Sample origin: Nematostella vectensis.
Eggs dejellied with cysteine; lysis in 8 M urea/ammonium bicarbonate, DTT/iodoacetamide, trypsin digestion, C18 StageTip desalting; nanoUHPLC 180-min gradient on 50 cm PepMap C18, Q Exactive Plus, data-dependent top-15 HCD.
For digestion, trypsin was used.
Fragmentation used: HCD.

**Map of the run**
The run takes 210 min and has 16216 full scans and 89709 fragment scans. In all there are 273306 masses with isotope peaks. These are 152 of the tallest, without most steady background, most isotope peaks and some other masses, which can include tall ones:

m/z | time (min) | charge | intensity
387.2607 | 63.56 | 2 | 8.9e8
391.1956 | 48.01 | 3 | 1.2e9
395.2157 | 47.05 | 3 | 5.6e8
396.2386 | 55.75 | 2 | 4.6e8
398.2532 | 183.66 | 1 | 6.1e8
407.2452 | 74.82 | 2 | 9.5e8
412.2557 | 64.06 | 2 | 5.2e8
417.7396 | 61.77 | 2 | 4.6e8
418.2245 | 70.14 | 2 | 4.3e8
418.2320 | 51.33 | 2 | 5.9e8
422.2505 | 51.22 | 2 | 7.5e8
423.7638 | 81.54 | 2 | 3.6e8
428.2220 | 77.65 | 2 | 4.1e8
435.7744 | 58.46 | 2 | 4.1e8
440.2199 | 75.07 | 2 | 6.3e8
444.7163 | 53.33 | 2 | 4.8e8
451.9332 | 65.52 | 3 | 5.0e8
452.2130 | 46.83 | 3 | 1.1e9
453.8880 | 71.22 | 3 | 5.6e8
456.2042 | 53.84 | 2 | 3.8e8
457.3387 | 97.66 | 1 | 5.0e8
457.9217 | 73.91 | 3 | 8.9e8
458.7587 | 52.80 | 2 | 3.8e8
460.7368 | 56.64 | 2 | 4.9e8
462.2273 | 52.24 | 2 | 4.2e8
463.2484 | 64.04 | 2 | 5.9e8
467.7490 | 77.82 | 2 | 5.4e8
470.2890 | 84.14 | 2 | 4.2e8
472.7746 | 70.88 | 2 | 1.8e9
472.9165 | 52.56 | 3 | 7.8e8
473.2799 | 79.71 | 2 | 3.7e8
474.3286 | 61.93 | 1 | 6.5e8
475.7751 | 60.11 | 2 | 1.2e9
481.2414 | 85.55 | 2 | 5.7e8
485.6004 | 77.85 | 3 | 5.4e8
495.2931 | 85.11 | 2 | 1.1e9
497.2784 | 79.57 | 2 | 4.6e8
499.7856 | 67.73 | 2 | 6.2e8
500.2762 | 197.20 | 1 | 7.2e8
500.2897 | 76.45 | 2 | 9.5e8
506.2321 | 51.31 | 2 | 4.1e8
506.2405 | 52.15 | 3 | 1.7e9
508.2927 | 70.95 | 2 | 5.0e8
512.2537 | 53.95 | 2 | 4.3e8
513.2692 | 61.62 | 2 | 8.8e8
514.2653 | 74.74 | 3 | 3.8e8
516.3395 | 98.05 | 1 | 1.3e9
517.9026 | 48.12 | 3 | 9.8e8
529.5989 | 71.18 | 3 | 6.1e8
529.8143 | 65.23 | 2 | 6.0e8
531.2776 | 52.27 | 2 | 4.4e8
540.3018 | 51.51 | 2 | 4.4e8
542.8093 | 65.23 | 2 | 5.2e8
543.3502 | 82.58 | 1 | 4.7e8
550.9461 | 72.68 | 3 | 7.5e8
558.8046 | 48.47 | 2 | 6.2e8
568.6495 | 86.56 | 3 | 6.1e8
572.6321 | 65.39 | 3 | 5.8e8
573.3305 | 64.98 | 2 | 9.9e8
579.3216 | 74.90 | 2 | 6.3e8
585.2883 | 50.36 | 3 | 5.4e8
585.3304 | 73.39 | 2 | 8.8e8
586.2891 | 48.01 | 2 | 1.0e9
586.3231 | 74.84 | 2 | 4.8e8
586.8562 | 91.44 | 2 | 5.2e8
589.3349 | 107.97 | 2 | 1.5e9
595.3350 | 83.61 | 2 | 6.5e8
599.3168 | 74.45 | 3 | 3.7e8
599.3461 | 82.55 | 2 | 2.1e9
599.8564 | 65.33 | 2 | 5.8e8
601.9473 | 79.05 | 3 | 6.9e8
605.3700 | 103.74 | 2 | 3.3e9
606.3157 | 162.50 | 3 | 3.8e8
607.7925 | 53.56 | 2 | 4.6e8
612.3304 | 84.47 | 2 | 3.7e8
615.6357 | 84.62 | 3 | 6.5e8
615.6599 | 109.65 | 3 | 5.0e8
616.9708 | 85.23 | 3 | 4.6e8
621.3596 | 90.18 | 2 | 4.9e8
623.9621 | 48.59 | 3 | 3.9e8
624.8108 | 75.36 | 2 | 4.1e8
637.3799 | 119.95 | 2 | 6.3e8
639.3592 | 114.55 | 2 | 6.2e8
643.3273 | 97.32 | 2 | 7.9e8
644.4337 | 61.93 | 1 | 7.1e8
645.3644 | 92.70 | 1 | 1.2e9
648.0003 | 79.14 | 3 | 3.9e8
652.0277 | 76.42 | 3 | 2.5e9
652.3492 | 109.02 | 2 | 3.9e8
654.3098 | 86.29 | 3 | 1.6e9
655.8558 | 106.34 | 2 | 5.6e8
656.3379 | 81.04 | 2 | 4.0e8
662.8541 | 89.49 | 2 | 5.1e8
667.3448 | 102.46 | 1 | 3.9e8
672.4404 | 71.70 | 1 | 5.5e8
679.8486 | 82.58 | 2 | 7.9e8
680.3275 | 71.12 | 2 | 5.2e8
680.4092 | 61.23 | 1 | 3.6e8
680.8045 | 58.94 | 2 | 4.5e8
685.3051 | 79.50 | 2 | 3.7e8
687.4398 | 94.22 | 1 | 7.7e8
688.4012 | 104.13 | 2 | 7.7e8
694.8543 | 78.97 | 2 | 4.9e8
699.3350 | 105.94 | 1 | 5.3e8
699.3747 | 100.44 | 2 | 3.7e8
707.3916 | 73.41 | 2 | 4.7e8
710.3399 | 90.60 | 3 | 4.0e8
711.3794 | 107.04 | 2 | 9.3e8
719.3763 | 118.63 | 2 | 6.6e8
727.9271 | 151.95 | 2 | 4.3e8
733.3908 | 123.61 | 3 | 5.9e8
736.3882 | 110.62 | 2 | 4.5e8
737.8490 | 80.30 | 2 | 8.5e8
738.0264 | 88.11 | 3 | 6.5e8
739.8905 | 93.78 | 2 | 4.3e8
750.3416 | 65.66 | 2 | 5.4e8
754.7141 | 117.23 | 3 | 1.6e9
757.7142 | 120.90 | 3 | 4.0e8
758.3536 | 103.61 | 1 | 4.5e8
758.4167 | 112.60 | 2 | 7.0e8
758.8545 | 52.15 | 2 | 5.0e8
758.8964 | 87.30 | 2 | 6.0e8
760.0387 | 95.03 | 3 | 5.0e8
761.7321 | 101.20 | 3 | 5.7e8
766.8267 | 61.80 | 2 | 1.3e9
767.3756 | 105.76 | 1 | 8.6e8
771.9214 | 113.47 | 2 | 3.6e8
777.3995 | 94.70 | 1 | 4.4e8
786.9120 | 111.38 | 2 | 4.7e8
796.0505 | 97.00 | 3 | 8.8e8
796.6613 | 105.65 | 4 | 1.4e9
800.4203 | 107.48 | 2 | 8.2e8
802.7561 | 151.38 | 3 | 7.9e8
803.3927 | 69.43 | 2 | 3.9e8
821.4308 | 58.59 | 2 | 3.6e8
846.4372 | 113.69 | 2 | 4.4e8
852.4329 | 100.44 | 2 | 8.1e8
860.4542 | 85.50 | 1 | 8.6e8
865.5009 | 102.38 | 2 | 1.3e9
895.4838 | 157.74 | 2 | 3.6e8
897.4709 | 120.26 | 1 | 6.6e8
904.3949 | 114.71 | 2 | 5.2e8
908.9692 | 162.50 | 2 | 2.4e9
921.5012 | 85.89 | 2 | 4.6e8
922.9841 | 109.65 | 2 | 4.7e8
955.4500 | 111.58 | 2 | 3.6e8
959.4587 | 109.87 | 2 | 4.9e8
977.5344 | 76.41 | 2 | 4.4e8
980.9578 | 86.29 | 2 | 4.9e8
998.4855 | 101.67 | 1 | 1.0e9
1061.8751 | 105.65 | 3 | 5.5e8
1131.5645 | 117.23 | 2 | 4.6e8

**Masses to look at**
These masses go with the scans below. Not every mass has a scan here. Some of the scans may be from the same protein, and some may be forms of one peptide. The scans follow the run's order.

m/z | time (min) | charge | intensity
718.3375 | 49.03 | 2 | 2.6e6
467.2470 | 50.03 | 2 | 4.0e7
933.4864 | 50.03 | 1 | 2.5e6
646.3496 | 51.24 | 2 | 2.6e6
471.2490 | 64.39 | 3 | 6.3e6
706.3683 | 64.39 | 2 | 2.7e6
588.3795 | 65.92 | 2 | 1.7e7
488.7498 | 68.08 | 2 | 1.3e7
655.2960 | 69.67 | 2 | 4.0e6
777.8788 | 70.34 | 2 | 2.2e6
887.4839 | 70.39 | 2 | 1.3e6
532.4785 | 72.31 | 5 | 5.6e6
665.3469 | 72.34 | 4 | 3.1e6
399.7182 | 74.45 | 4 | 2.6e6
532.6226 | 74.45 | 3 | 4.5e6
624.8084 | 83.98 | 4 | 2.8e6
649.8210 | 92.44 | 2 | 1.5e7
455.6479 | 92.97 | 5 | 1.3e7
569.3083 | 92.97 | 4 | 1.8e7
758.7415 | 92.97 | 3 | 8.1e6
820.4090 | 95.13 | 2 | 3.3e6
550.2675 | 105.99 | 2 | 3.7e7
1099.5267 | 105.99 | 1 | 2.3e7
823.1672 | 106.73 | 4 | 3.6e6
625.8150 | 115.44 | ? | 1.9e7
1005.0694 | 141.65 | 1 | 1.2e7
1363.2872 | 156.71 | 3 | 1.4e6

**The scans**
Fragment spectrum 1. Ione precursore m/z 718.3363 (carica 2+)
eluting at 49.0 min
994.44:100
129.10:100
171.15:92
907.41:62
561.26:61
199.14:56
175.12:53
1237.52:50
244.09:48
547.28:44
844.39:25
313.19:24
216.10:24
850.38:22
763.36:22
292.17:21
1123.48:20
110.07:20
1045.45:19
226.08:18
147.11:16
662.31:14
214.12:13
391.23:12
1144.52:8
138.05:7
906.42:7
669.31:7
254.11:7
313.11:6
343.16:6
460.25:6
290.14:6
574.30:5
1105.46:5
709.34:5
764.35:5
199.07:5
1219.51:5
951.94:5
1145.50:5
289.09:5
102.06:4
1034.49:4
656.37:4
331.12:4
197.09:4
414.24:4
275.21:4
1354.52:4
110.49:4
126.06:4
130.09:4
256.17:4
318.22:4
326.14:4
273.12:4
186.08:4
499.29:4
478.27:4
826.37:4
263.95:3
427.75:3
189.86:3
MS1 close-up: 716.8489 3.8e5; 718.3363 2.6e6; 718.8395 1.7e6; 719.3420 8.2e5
Fragment ions:
ion	m/z
y1	175.12
y2	290.14
y4	460.25
y5	547.28
y6	662.31
y7	763.36
y8	850.38
y9	907.41
y10	994.44
y11	1123.48
y12	1237.52
b2	199.14
b3	313.19
y2-NH3	273.12
a2	171.15
internal VN	214.12
internal NE-CO	216.10
internal NE-H2O	226.08
internal NE	244.09
internal NES-H2O	313.11
internal NES	331.12
internal VNE	343.16
E immonium	102.06
Best match: VVNESGSTDSGLDR (0.99)
Source protein: Uncharacterized protein (NEMVEDRAFT_v1g248321, A7T095)

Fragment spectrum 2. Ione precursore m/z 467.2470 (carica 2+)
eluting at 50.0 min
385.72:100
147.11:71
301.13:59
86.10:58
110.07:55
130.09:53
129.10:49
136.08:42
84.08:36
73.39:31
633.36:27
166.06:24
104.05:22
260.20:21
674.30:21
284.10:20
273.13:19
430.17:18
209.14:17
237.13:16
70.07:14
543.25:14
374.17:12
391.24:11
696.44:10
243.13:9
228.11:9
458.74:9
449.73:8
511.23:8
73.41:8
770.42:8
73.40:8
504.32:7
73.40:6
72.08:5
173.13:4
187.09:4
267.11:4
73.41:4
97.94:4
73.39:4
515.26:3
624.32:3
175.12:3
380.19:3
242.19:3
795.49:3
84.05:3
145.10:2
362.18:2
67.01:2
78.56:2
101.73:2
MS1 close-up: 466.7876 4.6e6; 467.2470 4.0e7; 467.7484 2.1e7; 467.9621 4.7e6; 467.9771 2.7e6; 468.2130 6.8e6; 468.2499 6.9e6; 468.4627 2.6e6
Fragment ions:
ion	m/z
y1	147.11
y2	260.20
y3	391.24
y4	504.32
y5	633.36
y6	770.42
y6²⁺	385.72
b2	301.13
b3	430.17
b4	543.25
b5	674.30
y1-H2O	129.10
y1-NH3	130.09
y2-H2O	242.19
a2	273.13
a4	515.26
p-NH3²⁺	458.74
internal EI	243.13
internal HE	267.11
internal HEI-H2O	362.18
internal EIM	374.17
internal HEI	380.19
internal HEIM	511.23
E-H2O immonium	84.05
K-NH3 immonium	84.08
L/I immonium	86.10
M immonium	104.05
H immonium	110.07
Y immonium	136.08
Best match: YHEIMIK (0.99)
Source protein: Uncharacterized protein (NEMVEDRAFT_v1g248321, A7T095)

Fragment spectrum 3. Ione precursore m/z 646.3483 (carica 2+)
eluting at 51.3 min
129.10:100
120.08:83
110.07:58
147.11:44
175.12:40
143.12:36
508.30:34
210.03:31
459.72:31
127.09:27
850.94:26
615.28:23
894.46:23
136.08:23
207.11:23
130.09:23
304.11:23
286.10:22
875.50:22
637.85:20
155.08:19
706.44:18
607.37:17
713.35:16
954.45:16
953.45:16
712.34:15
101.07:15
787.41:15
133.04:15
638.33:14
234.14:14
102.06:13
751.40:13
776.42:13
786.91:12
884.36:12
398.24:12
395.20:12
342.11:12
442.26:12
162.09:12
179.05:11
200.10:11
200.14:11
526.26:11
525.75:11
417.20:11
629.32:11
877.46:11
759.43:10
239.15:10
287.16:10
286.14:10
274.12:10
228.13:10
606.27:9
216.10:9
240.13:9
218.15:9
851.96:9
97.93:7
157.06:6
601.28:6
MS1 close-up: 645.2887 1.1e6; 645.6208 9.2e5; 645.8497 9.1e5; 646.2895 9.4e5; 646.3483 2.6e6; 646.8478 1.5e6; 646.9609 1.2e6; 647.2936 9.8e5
Fragment ions:
ion	m/z
y1	147.11
y6	776.42
y7	875.50
b3	304.11
b4	417.20
y1-H2O	129.10
y1-NH3	130.09
b2-H2O	157.06
b3-H2O	286.10
Q immonium	101.07
E immonium	102.06
Best match: SSEIVKQEMIK (0.90)
Source protein: Uncharacterized protein (NEMVEDRAFT_v1g248321, A7T095)

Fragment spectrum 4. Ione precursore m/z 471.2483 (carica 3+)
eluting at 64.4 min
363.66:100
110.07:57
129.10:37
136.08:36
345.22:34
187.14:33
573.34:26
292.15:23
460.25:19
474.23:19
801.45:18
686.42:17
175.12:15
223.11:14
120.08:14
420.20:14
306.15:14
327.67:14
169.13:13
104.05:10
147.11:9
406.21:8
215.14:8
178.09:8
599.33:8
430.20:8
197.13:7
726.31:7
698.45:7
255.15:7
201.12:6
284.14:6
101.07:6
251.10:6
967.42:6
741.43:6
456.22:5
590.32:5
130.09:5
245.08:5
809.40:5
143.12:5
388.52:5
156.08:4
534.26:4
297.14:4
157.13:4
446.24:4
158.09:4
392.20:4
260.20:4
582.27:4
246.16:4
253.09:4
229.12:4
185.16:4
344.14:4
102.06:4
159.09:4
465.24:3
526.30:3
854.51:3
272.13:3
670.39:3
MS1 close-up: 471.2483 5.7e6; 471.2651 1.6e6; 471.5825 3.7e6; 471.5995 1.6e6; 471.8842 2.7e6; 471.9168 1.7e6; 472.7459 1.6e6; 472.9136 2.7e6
Fragment ions:
ion	m/z
y1	175.12
y3	345.22
y4	460.25
y5	573.34
y6	686.42
y7	801.45
b2	272.13
b4	474.23
b5²⁺	306.15
b6	726.31
b6²⁺	363.66
b7²⁺	420.20
b9²⁺	534.26
y1-NH3	158.09
b4-H2O	456.22
b5-H2O²⁺	297.14
a4	446.24
p-H2O³⁺	465.24
internal DL-CO	201.12
internal DL	229.12
internal HD	253.09
H immonium	110.07
Best match: RDTTHDLLDGLR (0.99)
Source protein: Uncharacterized protein (NEMVEDRAFT_v1g248321, A7T095)

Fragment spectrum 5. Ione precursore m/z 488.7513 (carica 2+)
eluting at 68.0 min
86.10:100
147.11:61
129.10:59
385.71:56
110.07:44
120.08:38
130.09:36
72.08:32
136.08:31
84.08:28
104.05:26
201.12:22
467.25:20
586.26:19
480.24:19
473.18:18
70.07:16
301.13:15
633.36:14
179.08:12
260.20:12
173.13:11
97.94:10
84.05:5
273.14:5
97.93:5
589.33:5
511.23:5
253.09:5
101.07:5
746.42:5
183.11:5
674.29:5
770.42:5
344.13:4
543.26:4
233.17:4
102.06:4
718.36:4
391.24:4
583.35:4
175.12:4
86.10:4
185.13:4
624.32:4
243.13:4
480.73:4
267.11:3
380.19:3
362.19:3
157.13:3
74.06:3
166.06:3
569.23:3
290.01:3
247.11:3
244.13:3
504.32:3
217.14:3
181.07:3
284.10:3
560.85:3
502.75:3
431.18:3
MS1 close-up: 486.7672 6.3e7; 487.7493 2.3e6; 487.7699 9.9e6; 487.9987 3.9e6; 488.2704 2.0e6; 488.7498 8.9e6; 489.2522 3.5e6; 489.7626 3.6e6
Relative to scan 2, the neutral mass is about 43.01 Da heavier. Recurring here: scan 2's y1, y2, y3, y4, y5, y6 and y6²⁺. Moved by the same mass: scan 2's b2 to 344.13, b3 to 473.18, b4 to 586.26.
Fragment ions:
ion	m/z
y1	147.11
y2	260.20
y3	391.24
y4	504.32
y5	633.36
y6	770.42
y6²⁺	385.71
b2	344.13
b3	473.18
b4	586.26
y1-H2O	129.10
y1-NH3	130.09
a1	179.08
p-NH3²⁺	480.24
internal EI	243.13
internal HE	267.11
internal HEI	380.19
internal HEIM	511.23
E-H2O immonium	84.05
K-NH3 immonium	84.08
L/I immonium	86.10
E immonium	102.06
M immonium	104.05
H immonium	110.07
Y immonium	136.08
Best match: (carb)-YHEIMIK (0.90)
Source protein: Uncharacterized protein (NEMVEDRAFT_v1g248321, A7T095)

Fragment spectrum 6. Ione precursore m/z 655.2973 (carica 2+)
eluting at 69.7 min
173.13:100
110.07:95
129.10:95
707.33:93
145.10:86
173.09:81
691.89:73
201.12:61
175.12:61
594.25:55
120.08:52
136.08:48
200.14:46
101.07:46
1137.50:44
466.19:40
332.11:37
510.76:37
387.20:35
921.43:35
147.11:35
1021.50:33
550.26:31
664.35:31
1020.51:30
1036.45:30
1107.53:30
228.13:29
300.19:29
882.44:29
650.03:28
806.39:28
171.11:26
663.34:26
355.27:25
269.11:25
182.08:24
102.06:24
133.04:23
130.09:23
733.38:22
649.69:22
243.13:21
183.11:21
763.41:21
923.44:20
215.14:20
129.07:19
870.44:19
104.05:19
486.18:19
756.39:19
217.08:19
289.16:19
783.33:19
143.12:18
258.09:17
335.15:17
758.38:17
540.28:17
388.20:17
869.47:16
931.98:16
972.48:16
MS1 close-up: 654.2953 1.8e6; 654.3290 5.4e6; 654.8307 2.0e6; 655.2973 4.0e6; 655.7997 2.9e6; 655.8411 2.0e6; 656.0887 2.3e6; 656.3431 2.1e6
Fragment ions:
ion	m/z
y1	175.12
y2	335.15
y3	466.19
y4	594.25
y5	707.33
y6	806.39
y7	921.43
y8	1036.45
y9	1137.50
b2	173.09
b5-H2O	486.18
a2	145.10
internal TDD	332.11
Q immonium	101.07
M immonium	104.05
C(cam) immonium	133.04
Best match: TATDDVLQMC(cam)R (0.99)
Source protein: Uncharacterized protein (NEMVEDRAFT_v1g248321, A7T095)

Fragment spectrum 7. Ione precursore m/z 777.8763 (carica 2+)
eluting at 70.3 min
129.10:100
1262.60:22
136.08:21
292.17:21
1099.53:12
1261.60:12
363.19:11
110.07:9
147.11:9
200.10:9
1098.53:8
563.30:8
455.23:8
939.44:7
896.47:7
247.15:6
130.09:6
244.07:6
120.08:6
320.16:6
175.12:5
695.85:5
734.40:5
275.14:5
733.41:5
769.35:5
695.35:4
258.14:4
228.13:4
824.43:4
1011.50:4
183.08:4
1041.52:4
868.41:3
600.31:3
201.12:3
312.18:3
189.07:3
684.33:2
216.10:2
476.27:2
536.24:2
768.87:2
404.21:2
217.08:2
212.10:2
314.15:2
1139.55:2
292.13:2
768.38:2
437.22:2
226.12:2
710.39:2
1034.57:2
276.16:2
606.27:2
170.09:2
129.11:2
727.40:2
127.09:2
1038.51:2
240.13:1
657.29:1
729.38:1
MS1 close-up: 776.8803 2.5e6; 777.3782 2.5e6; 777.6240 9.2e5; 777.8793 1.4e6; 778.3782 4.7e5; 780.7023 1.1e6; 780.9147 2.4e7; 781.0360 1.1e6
Fragment ions:
ion	m/z
y1	147.11
y4	404.21
y6	606.27
y7	769.35
y8	868.41
y9	939.44
y10	1038.51
y11	1139.55
b2	189.07
y1-H2O	129.10
y1-NH3	130.09
y2-NH3	201.12
p-H2O²⁺	768.87
Y immonium	136.08
Best match: MGVQTVAVYSDADAK (0.99)
Source protein: Uncharacterized protein (NEMVEDRAFT_v1g11026, A7SM69)

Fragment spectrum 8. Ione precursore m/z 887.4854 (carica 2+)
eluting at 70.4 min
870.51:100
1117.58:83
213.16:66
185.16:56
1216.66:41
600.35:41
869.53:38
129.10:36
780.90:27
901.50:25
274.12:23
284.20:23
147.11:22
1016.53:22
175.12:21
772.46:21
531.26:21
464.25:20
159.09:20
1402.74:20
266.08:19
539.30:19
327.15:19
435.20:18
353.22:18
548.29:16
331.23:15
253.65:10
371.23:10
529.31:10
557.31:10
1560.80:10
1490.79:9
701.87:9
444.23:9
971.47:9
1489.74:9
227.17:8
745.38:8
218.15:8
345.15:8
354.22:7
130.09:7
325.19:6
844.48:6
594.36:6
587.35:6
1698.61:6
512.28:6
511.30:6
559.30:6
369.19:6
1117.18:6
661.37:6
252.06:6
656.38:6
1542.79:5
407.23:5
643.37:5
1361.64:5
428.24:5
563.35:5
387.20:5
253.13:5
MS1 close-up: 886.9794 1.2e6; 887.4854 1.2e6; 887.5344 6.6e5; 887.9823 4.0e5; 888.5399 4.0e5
Fragment ions:
ion	m/z
y1	147.11
y2	218.15
y3	331.23
y5	587.35
y7	772.46
y8	901.50
y9	1016.53
y10	1117.58
y10²⁺	559.30
y11	1216.66
y12	1402.74
y12²⁺	701.87
y13	1489.74
y13²⁺	745.38
y14	1560.80
y14²⁺	780.90
b2	213.16
b3	284.20
b4	371.23
b5	557.31
b6	656.38
y1-H2O	129.10
y1-NH3	130.09
y14-H2O	1542.79
b4-H2O	353.22
b5-H2O	539.30
a2	185.16
a5	529.31
internal SW	274.12
internal ASW-H2O	327.15
internal ASW	345.15
internal WVT-H2O	369.19
internal WVT	387.20
internal VASW	444.23
W immonium	159.09
Best match: IVASWVTDEGKQQLAK isolated at M+1 (0.99)
Source protein: Uncharacterized protein (NEMVEDRAFT_v1g248321, A7T095)

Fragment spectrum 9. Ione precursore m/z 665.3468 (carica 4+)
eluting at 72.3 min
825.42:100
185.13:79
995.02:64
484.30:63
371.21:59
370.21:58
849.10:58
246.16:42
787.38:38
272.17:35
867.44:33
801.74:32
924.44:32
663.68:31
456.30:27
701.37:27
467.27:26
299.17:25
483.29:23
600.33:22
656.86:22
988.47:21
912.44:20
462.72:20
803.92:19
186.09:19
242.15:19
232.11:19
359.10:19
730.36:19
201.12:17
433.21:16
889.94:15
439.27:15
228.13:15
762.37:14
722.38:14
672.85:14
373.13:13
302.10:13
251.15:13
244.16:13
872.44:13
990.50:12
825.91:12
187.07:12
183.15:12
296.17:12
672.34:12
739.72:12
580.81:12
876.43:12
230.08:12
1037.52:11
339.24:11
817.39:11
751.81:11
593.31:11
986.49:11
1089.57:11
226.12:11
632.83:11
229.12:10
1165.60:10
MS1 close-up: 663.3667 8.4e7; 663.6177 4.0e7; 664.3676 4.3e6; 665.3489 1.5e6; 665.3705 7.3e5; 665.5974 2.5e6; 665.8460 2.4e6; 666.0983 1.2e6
Fragment ions:
ion	m/z
y2	246.16
y5	593.31
y6	730.36
y7	787.38
y8	924.44
y8²⁺	462.72
y9	1037.52
y10	1165.60
y11²⁺	632.83
y14²⁺	825.91
y15²⁺	889.94
y17²⁺	995.02
y17³⁺	663.68
y18³⁺	701.37
y19³⁺	739.72
y21³⁺	801.74
y22³⁺	825.42
y23³⁺	849.10
b2	185.13
y14-NH3²⁺	817.39
y17-NH3²⁺	986.49
internal GE	187.07
internal DL-CO	201.12
internal VQ	228.13
internal DL	229.12
internal QL	242.15
internal LH	251.15
internal GED	302.10
internal PLK	339.24
internal AGED	373.13
Best match: IAAGEDLPLKQEEVQLHGHAFEAR (0.99)
Source protein: Uncharacterized protein (NEMVEDRAFT_v1g11026, A7SM69)

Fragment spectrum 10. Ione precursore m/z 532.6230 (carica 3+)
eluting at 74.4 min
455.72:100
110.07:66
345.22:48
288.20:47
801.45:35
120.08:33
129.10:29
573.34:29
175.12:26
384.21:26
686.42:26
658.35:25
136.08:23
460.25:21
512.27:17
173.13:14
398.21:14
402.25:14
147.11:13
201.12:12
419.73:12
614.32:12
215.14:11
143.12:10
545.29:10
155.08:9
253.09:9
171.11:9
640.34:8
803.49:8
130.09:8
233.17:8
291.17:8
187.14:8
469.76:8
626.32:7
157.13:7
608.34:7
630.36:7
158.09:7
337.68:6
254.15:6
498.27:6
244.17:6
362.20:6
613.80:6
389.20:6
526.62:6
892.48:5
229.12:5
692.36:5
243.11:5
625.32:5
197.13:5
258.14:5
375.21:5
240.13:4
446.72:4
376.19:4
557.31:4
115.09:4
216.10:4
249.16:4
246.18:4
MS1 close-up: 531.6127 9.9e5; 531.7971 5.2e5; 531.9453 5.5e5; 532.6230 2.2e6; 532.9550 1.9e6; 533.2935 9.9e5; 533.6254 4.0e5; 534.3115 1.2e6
Compared with scan 4, this peptide measures about 184.12 Da heavier. The peaks in common include scan 4's y1, y3, y4, y5, y6 and y7. Moved by the same mass, divided by the ion's charge: scan 4's b4 to 658.35 (b6 here), b5²⁺ to 398.21 (b7²⁺ here), b6²⁺ to 455.72 (b8²⁺ here), b7²⁺ to 512.27 (b9²⁺ here), b9²⁺ to 626.32 (b11²⁺ here).
Fragment ions:
ion	m/z
y1	175.12
y2	288.20
y3	345.22
y4	460.25
y5	573.34
y6	686.42
y7	801.45
y8²⁺	469.76
b5	557.31
b6	658.35
b7²⁺	398.21
b8²⁺	455.72
b9²⁺	512.27
b11²⁺	626.32
y1-NH3	158.09
b6-H2O	640.34
b7-H2O²⁺	389.20
b8-H2O²⁺	446.72
a2	157.13
a6	630.36
p-H2O³⁺	526.62
internal GL-CO	143.12
internal GL	171.11
internal DL-CO	201.12
internal DL	229.12
internal HD	253.09
H immonium	110.07
Best match: ALRDTTHDLLDGLR (0.99)
Source protein: Uncharacterized protein (NEMVEDRAFT_v1g248321, A7T095)

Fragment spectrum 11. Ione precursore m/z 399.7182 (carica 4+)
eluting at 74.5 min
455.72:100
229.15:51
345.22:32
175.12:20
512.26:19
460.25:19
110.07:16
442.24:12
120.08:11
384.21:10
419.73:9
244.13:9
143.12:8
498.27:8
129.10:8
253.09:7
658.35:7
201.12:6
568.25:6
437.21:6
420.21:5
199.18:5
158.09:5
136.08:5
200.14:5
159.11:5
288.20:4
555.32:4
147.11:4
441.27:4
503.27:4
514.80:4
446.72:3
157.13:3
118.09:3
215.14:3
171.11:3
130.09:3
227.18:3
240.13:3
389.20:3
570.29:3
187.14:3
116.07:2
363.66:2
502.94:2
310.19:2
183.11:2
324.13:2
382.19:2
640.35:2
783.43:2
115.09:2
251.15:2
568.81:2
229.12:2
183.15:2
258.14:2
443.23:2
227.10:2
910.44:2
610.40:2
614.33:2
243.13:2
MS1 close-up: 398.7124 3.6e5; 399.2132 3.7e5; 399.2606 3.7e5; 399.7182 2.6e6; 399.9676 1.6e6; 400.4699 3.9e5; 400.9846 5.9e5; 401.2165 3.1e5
Same neutral mass as scan 10, at another charge and at about the same time. Shared peaks include scan 10's b6, b8²⁺, b9²⁺, y1, y2, y3 and y4.
Fragment ions:
ion	m/z
y1	175.12
y2	288.20
y3	345.22
y4	460.25
b6	658.35
b8	910.44
b8²⁺	455.72
b9²⁺	512.26
b10²⁺	568.81
y1-NH3	158.09
y4-H2O	442.24
y5-H2O	555.32
y7-H2O	783.43
b6-H2O	640.35
b7-H2O²⁺	389.20
b8-H2O²⁺	446.72
a2	157.13
internal GL-CO	143.12
internal GL	171.11
internal LL-CO	199.18
internal DL-CO	201.12
internal LL	227.18
internal DL	229.12
internal HD	253.09
H immonium	110.07
Best match: ALRDTTHDLLDGLR (0.99)
Source protein: Uncharacterized protein (NEMVEDRAFT_v1g248321, A7T095)

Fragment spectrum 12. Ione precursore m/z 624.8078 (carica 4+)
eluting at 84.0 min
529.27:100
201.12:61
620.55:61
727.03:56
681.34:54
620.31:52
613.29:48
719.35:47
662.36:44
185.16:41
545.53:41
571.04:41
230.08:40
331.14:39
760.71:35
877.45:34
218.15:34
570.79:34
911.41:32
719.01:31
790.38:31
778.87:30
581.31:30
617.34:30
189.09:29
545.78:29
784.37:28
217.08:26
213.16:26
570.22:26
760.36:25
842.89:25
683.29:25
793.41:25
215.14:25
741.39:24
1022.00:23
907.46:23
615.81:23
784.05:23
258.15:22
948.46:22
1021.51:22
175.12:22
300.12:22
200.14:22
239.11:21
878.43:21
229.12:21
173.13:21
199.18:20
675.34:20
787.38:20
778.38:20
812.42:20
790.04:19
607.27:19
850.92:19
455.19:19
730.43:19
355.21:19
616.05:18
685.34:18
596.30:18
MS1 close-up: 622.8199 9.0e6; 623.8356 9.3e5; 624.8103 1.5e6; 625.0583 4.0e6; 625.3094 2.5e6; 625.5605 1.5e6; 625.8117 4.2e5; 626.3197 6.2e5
Fragment ions:
ion	m/z
y2	218.15
y3	355.21
y5	613.29
y6	741.39
y7	812.42
y14²⁺	793.41
y14³⁺	529.27
y15²⁺	850.92
y16²⁺	907.46
y18²⁺	1021.51
y18³⁺	681.34
y19³⁺	727.03
y19⁴⁺	545.53
y20³⁺	760.71
y20⁴⁺	570.79
b2	217.08
b4	455.19
b5	570.22
b6	683.29
b8	911.41
b14²⁺	778.87
b15²⁺	842.89
b16²⁺	878.43
b20³⁺	760.36
b21³⁺	784.05
y2-H2O	200.14
y2-NH3	201.12
b3-H2O	300.12
b7-H2O	778.38
a2	189.09
p-H2O⁴⁺	620.31
p-NH3⁴⁺	620.55
internal DL	229.12
internal TH	239.11
internal KE	258.15
y19⁴⁺+i	545.78
y20⁴⁺+i	571.04
Best match: DTTHDLLDGLRDFGQAKEEHAK (0.99)
Source protein: a variant or close relative of Uncharacterized protein (NEMVEDRAFT_v1g248321, A7T095)

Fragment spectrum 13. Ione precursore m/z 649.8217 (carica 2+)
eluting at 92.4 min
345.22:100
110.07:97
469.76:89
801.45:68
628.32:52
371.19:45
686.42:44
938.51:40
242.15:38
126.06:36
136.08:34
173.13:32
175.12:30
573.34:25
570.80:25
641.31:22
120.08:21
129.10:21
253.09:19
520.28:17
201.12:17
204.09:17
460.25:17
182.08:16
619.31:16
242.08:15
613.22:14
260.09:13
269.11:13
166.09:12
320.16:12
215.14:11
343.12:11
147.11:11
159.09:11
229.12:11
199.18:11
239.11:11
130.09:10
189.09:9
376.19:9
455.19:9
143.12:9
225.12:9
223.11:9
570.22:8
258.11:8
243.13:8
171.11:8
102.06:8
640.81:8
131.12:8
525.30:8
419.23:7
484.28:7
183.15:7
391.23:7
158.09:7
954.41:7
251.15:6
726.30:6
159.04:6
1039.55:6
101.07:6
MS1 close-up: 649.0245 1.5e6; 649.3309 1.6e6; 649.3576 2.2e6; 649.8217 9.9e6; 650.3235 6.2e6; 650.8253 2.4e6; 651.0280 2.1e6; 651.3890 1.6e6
Compared with scan 4, this peptide measures about 113.09 Da lighter. Shared peaks include that scan's y1, y3, y4, y5, y6 and y7. Shifted by that mass: scan 4's b2 to 159.04 (b1 here), b6 to 613.22 (b5 here).
Fragment ions:
ion	m/z
y1	175.12
y3	345.22
y4	460.25
y5	573.34
y6	686.42
y7	801.45
y8	938.51
y8²⁺	469.76
y9	1039.55
y9²⁺	520.28
y10²⁺	570.80
b1	159.04
b2	260.09
b5	613.22
b6	726.30
b8	954.41
y1-NH3	158.09
b2-H2O	242.08
b3-H2O	343.12
p-H2O²⁺	640.81
p-NH3²⁺	641.31
internal GL-CO	143.12
internal GL	171.11
internal DL-CO	201.12
internal DL	229.12
internal TH	239.11
internal HD	253.09
internal TTHD	455.19
H immonium	110.07
Best match: (carb)-DTTHDLLDGLR (0.85)
Source protein: Uncharacterized protein (NEMVEDRAFT_v1g248321, A7T095)

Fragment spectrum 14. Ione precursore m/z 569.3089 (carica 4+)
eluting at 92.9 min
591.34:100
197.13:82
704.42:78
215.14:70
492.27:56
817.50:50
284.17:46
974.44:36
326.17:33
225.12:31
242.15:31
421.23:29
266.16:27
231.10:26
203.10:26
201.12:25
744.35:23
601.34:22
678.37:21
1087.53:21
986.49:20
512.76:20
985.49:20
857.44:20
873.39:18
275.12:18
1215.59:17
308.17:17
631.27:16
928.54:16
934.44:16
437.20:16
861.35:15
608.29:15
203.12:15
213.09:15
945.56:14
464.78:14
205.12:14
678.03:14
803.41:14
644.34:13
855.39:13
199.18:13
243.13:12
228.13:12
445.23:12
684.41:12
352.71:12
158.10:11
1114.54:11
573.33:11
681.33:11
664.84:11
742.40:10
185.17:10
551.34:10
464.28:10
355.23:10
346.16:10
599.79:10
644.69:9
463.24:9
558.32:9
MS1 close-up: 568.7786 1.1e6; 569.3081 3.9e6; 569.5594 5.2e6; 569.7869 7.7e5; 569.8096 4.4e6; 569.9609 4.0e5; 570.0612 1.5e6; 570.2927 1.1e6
Fragment ions:
ion	m/z
y2	284.17
y3	421.23
y4	492.27
y5	591.34
y6	704.42
y6²⁺	352.71
y7	817.50
y8	945.56
y15³⁺	601.34
y16³⁺	644.34
y17³⁺	678.03
b2	243.13
b8	974.44
y2-H2O	266.16
y8-NH3	928.54
y8-NH3²⁺	464.78
b2-H2O	225.12
b3-H2O	326.17
b10-H2O²⁺	599.79
a2	215.14
internal TE-CO	203.10
internal TE-H2O	213.09
internal TE	231.10
internal LQ	242.15
internal HH	275.12
internal AHH	346.16
internal LLQ	355.23
internal VAHH	445.23
y17³⁺+i	678.37
Best match: ELTESEREELLQLLVAHHK (0.98)
Source protein: a variant or close relative of Uncharacterized protein (NEMVEDRAFT_v1g248321, A7T095)

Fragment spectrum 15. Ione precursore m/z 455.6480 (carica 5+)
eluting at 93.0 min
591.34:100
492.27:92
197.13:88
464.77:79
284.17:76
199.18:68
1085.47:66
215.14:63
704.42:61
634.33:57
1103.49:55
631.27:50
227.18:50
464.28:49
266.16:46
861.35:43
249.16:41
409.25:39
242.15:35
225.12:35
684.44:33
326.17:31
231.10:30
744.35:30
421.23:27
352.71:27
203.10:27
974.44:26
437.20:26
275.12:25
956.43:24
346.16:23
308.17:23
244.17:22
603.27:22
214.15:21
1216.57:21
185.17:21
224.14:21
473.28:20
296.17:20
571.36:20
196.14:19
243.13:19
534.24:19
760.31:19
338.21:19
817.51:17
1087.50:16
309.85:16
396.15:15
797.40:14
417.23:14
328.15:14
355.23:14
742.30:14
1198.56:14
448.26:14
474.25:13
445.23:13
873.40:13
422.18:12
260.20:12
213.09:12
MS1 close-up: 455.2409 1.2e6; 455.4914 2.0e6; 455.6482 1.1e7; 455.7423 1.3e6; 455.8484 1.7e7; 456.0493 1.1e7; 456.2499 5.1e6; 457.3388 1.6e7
The same neutral mass as scan 14, in a different charge state and at about the same time. The peaks in common include that scan's b8, y2, y3, y4, y5, y6, y6²⁺ and y7.
Fragment ions:
ion	m/z
y2	284.17
y3	421.23
y4	492.27
y5	591.34
y5²⁺	296.17
y6	704.42
y6²⁺	352.71
y7	817.51
y7²⁺	409.25
y8²⁺	473.28
b2	243.13
b8	974.44
b9	1103.49
b10	1216.57
y2-H2O	266.16
y4-H2O	474.25
y8-NH3²⁺	464.77
b2-H2O	225.12
b3-H2O	326.17
b8-H2O	956.43
b9-H2O	1085.47
b10-H2O	1198.56
a2	215.14
internal LL-CO	199.18
internal TE-CO	203.10
internal TE-H2O	213.09
internal LQ-CO	214.15
internal LL	227.18
internal TE	231.10
internal LQ	242.15
internal HH	275.12
internal VAH	308.17
internal AHH	346.16
internal LLQ	355.23
internal VAHH	445.23
Best match: ELTESEREELLQLLVAHHK (0.99)
Source protein: a variant or close relative of Uncharacterized protein (NEMVEDRAFT_v1g248321, A7T095)

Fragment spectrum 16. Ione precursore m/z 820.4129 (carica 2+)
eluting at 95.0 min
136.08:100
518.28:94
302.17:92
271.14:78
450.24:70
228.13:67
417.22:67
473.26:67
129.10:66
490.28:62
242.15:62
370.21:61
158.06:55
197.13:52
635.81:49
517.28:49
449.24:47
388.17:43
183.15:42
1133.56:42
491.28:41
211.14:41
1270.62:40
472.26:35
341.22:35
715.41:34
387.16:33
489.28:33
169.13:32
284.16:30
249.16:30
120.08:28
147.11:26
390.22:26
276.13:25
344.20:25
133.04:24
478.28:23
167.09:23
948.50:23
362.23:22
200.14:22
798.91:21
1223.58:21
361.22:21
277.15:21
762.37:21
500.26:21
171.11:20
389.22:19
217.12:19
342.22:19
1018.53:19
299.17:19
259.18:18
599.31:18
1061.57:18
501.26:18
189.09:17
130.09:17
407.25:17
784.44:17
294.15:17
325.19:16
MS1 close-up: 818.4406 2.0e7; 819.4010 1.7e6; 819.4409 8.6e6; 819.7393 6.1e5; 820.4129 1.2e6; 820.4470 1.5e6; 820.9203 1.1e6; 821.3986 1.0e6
Fragment ions:
ion	m/z
y1	147.11
y9	1018.53
y10	1133.56
y11	1270.62
y11²⁺	635.81
b1	158.06
b2	271.14
b3	370.21
y1-H2O	129.10
y1-NH3	130.09
y9-NH3²⁺	501.26
a3	342.22
Best match: (carb)-NIVHDLNNSVMNVK (0.40)
Source protein: a variant or close relative of Uncharacterized protein (NEMVEDRAFT_v1g248321, A7T095), if the peptide is right

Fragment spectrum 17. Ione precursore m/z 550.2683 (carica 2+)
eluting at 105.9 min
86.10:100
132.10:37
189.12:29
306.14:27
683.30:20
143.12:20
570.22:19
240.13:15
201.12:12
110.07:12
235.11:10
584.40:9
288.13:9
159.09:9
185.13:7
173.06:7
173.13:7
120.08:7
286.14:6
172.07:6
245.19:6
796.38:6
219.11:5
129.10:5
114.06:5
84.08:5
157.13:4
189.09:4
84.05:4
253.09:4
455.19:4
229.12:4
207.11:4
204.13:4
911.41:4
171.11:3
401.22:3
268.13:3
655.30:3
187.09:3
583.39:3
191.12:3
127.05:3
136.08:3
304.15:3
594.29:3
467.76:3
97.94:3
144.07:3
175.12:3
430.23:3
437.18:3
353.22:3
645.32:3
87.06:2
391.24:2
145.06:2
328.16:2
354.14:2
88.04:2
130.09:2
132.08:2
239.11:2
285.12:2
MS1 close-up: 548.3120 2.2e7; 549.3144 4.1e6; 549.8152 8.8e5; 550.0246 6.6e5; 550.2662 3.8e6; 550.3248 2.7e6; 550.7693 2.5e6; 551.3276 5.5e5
Against scan 12, this peptide measures about 1396.68 Da lighter. Shared peaks include scan 12's b4, b5, b6 and b8.
Fragment ions:
ion	m/z
y1	132.10
y2	189.12
y3	304.15
b4	455.19
b5	570.22
b6	683.30
b7	796.38
b8	911.41
y2-H2O	171.11
y3-H2O	286.14
b4-H2O	437.18
a1	88.04
a2	189.09
a6	655.30
internal DG-CO	145.06
internal DG	173.06
internal DL-CO	201.12
internal DL	229.12
internal TH	239.11
internal HD	253.09
internal THD	354.14
L/I immonium	86.10
H immonium	110.07
Best match: DTTHDLLDGL (0.99)
Source protein: Uncharacterized protein (NEMVEDRAFT_v1g248321, A7T095)

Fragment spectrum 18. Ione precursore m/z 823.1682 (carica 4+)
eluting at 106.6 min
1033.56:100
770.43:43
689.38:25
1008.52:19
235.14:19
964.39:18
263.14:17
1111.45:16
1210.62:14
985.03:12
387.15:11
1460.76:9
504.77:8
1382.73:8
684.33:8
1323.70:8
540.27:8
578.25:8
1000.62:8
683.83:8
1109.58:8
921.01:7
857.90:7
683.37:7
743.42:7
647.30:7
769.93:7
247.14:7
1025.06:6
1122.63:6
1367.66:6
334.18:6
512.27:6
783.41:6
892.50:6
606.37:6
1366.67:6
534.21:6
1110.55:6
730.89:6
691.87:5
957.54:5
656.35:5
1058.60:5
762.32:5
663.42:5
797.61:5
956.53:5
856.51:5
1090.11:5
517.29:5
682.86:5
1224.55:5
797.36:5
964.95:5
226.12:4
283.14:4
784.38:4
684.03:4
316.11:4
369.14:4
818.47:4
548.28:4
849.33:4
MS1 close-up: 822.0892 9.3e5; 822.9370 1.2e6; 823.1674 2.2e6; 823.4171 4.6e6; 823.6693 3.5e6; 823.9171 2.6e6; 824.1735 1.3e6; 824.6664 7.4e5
Fragment ions:
ion	m/z
y6	783.41
y8	1008.52
y8²⁺	504.77
y9	1109.58
y10	1210.62
y11	1323.70
y12	1460.76
y12²⁺	730.89
y15²⁺	892.50
y16²⁺	921.01
y17²⁺	956.53
y18²⁺	985.03
y19²⁺	1033.56
y19³⁺	689.38
y20²⁺	1090.11
b2	263.14
b3	334.18
b5	578.25
b9	964.39
b10	1111.45
b11	1224.55
y19-NH3²⁺	1025.06
a2	235.14
internal PQ	226.12
internal PGAG	283.14
internal AED	316.11
internal DPSS	387.15
internal PSSDFL	647.30
Best match: VYAEDPSSDFLPGAGPLLHLTTPQETQHIR (0.99)
Source protein: a variant or close relative of Uncharacterized protein (NEMVEDRAFT_v1g11026, A7SM69)

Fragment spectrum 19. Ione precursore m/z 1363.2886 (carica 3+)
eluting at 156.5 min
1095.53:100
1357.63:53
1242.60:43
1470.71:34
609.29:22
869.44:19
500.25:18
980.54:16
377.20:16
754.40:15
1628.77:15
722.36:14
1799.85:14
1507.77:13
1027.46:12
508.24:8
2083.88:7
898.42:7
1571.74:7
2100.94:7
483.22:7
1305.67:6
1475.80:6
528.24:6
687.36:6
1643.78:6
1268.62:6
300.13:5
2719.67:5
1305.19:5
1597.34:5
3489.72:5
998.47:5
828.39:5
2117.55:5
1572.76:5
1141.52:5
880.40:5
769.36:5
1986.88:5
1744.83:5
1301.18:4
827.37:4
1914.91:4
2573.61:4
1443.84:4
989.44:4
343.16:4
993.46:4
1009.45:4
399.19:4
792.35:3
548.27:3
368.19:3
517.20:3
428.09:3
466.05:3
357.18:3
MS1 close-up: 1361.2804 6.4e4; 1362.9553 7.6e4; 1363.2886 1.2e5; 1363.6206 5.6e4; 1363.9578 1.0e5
Fragment ions: none
Best match: no peptide assigned

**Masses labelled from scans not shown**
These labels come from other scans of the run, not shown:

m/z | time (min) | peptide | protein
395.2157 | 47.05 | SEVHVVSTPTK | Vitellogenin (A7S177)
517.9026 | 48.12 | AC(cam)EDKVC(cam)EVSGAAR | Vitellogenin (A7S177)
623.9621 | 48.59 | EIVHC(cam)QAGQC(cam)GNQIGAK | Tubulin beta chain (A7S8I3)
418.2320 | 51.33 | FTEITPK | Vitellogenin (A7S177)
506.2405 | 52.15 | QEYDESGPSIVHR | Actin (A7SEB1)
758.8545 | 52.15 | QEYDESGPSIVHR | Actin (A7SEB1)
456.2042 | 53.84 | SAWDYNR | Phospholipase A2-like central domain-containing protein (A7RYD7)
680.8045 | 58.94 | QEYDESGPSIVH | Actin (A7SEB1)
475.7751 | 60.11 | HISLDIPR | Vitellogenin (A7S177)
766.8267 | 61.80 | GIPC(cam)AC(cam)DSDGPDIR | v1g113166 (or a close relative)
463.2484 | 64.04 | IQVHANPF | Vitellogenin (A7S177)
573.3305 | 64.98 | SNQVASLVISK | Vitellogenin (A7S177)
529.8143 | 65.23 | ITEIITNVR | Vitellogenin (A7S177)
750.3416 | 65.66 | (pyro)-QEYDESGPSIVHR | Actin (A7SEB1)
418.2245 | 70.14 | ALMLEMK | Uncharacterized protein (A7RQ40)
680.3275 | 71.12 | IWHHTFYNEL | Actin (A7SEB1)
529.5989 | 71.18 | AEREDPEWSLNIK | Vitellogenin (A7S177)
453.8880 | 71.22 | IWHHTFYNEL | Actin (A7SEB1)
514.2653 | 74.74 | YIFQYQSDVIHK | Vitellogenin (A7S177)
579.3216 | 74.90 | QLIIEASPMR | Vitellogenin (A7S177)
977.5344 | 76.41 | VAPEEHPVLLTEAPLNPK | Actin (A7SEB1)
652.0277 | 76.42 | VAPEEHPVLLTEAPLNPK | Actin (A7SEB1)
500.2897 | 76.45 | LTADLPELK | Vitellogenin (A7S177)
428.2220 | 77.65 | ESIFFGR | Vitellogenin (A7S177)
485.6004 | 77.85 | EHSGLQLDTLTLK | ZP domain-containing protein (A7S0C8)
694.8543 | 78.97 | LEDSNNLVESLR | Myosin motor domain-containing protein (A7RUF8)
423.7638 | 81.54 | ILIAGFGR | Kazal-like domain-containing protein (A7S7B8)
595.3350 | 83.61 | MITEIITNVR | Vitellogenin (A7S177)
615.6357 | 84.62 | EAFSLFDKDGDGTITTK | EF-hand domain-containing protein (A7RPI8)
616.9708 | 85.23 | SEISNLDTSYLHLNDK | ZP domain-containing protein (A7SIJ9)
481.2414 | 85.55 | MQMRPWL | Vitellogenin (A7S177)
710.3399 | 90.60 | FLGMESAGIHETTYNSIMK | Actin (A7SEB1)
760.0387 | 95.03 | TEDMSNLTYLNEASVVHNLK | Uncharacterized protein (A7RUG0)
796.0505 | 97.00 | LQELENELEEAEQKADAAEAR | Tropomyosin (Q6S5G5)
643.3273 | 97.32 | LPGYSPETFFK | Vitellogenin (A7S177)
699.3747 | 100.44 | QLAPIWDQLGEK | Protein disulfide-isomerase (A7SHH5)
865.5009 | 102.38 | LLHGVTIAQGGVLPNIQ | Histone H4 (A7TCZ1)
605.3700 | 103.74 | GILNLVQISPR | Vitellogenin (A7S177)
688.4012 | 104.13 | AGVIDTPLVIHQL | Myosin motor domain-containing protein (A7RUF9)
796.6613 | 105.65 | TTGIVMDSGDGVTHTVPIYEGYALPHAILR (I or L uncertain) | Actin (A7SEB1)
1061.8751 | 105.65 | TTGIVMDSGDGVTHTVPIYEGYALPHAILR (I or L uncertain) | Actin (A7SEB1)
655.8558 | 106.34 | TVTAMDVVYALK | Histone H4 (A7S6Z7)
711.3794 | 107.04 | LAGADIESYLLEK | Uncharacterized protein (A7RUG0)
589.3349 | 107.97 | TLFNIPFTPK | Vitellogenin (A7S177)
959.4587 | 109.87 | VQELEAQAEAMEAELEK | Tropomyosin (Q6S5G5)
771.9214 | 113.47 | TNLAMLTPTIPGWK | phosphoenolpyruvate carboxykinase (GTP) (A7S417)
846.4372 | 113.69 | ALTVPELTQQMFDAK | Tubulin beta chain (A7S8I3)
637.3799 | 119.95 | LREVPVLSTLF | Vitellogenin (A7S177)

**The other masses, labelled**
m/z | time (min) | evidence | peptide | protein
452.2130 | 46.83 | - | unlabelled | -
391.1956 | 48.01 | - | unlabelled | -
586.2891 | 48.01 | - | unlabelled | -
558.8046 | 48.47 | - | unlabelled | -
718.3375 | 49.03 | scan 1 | VVNESGSTDSGLDR | Uncharacterized protein (A7T095)
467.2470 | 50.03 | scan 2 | YHEIMIK | Uncharacterized protein (A7T095)
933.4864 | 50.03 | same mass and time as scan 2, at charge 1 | YHEIMIK | Uncharacterized protein (A7T095)
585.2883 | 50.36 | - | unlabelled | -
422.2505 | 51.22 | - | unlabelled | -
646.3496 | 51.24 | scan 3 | SSEIVKQEMIK | Uncharacterized protein (A7T095)
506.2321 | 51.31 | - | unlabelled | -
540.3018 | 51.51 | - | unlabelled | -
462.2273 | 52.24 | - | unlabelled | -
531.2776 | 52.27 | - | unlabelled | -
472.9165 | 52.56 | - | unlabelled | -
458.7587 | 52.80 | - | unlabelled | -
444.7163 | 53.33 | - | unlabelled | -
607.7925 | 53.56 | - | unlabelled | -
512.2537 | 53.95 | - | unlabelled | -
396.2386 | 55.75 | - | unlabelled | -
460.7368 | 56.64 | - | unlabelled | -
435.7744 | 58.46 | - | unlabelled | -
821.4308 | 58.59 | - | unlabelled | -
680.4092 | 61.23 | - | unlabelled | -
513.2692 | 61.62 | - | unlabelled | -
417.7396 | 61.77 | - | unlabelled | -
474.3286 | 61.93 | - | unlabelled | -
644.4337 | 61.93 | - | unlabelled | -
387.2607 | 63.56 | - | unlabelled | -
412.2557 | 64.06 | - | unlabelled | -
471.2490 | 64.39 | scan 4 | RDTTHDLLDGLR | Uncharacterized protein (A7T095)
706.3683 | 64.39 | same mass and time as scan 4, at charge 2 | RDTTHDLLDGLR | Uncharacterized protein (A7T095)
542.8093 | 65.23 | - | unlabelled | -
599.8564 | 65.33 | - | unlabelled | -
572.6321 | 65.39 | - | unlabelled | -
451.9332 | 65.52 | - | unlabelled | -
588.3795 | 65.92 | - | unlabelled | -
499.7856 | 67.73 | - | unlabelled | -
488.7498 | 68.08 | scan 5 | (carb)-YHEIMIK | Uncharacterized protein (A7T095)
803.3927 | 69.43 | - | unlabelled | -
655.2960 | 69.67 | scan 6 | TATDDVLQMC(cam)R | Uncharacterized protein (A7T095)
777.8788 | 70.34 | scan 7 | MGVQTVAVYSDADAK | Uncharacterized protein (A7SM69)
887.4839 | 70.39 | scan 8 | IVASWVTDEGKQQLAK isolated at M+1 | Uncharacterized protein (A7T095)
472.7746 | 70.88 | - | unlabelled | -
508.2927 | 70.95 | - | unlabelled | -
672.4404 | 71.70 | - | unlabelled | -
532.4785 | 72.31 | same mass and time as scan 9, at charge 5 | IAAGEDLPLKQEEVQLHGHAFEAR | Uncharacterized protein (A7SM69)
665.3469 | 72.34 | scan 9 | IAAGEDLPLKQEEVQLHGHAFEAR | Uncharacterized protein (A7SM69)
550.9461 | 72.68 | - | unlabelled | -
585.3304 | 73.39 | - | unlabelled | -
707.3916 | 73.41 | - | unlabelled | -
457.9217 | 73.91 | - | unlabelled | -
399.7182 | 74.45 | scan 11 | ALRDTTHDLLDGLR | Uncharacterized protein (A7T095)
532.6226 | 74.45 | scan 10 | ALRDTTHDLLDGLR | Uncharacterized protein (A7T095)
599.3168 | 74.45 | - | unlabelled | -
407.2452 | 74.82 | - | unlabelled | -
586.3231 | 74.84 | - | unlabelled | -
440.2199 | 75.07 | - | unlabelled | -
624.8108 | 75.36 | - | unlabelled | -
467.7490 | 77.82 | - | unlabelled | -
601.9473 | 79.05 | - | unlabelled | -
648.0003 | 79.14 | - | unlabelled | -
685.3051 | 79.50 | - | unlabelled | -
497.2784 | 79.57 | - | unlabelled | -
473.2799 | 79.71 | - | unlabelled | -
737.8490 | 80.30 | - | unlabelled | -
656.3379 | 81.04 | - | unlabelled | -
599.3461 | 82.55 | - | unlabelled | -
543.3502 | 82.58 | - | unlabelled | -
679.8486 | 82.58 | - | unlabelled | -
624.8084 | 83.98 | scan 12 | DTTHDLLDGLRDFGQAKEEHAK | a variant or close relative of Uncharacterized protein (A7T095)
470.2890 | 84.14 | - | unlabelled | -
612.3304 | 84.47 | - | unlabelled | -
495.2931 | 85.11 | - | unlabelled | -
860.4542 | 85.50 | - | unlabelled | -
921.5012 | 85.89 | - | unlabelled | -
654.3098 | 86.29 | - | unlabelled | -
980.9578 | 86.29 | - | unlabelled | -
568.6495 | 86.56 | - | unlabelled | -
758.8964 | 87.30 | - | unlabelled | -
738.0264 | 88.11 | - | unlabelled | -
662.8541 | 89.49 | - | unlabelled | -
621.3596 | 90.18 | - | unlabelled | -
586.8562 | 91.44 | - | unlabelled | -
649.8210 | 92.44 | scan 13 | (carb)-DTTHDLLDGLR | Uncharacterized protein (A7T095)
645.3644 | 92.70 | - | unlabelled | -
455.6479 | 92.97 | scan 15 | ELTESEREELLQLLVAHHK | a variant or close relative of Uncharacterized protein (A7T095)
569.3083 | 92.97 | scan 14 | ELTESEREELLQLLVAHHK | a variant or close relative of Uncharacterized protein (A7T095)
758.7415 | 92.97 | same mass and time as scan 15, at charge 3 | ELTESEREELLQLLVAHHK | a variant or close relative of Uncharacterized protein (A7T095)
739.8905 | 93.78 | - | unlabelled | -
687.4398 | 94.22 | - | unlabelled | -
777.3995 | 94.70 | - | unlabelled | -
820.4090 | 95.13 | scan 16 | (carb)-NIVHDLNNSVMNVK (only a guess) | a variant or close relative of Uncharacterized protein (A7T095), if the peptide is right
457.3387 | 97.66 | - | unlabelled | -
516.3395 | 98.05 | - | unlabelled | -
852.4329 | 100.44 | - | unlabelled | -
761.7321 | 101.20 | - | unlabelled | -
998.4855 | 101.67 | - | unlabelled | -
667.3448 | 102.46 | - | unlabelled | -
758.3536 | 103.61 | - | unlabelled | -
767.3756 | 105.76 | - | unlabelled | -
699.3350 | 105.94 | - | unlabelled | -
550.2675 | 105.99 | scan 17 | DTTHDLLDGL | Uncharacterized protein (A7T095)
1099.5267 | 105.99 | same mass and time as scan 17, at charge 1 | DTTHDLLDGL | Uncharacterized protein (A7T095)
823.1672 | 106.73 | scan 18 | VYAEDPSSDFLPGAGPLLHLTTPQETQHIR | a variant or close relative of Uncharacterized protein (A7SM69)
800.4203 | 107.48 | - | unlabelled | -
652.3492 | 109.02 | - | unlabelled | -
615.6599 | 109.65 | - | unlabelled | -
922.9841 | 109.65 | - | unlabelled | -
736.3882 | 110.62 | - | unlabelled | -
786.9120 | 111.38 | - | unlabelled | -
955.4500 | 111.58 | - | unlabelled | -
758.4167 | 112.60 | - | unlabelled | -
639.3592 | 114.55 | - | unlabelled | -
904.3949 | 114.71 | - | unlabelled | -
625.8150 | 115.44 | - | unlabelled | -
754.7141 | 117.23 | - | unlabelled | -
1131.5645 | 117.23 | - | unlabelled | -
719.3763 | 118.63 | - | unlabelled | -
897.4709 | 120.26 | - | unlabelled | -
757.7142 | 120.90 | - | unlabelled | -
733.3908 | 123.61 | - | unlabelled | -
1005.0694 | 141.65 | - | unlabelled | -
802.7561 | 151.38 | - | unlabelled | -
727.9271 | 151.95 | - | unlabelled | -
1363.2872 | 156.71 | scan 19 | unlabelled | -
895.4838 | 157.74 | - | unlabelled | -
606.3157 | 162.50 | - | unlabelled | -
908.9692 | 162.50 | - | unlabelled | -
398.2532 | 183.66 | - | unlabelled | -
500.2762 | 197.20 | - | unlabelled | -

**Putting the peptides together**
- Scans 1, 2, 3, 4, 5, 6, 8, 10, 11, 12, 13, 14, 15 and 17: 11 peptides of Uncharacterized protein (NEMVEDRAFT_v1g248321, A7T095) or of its close relatives. Scan 16 may belong here too.
- Scans 7, 9 and 18: 3 peptides of Uncharacterized protein (NEMVEDRAFT_v1g11026, A7SM69) or of its close relatives.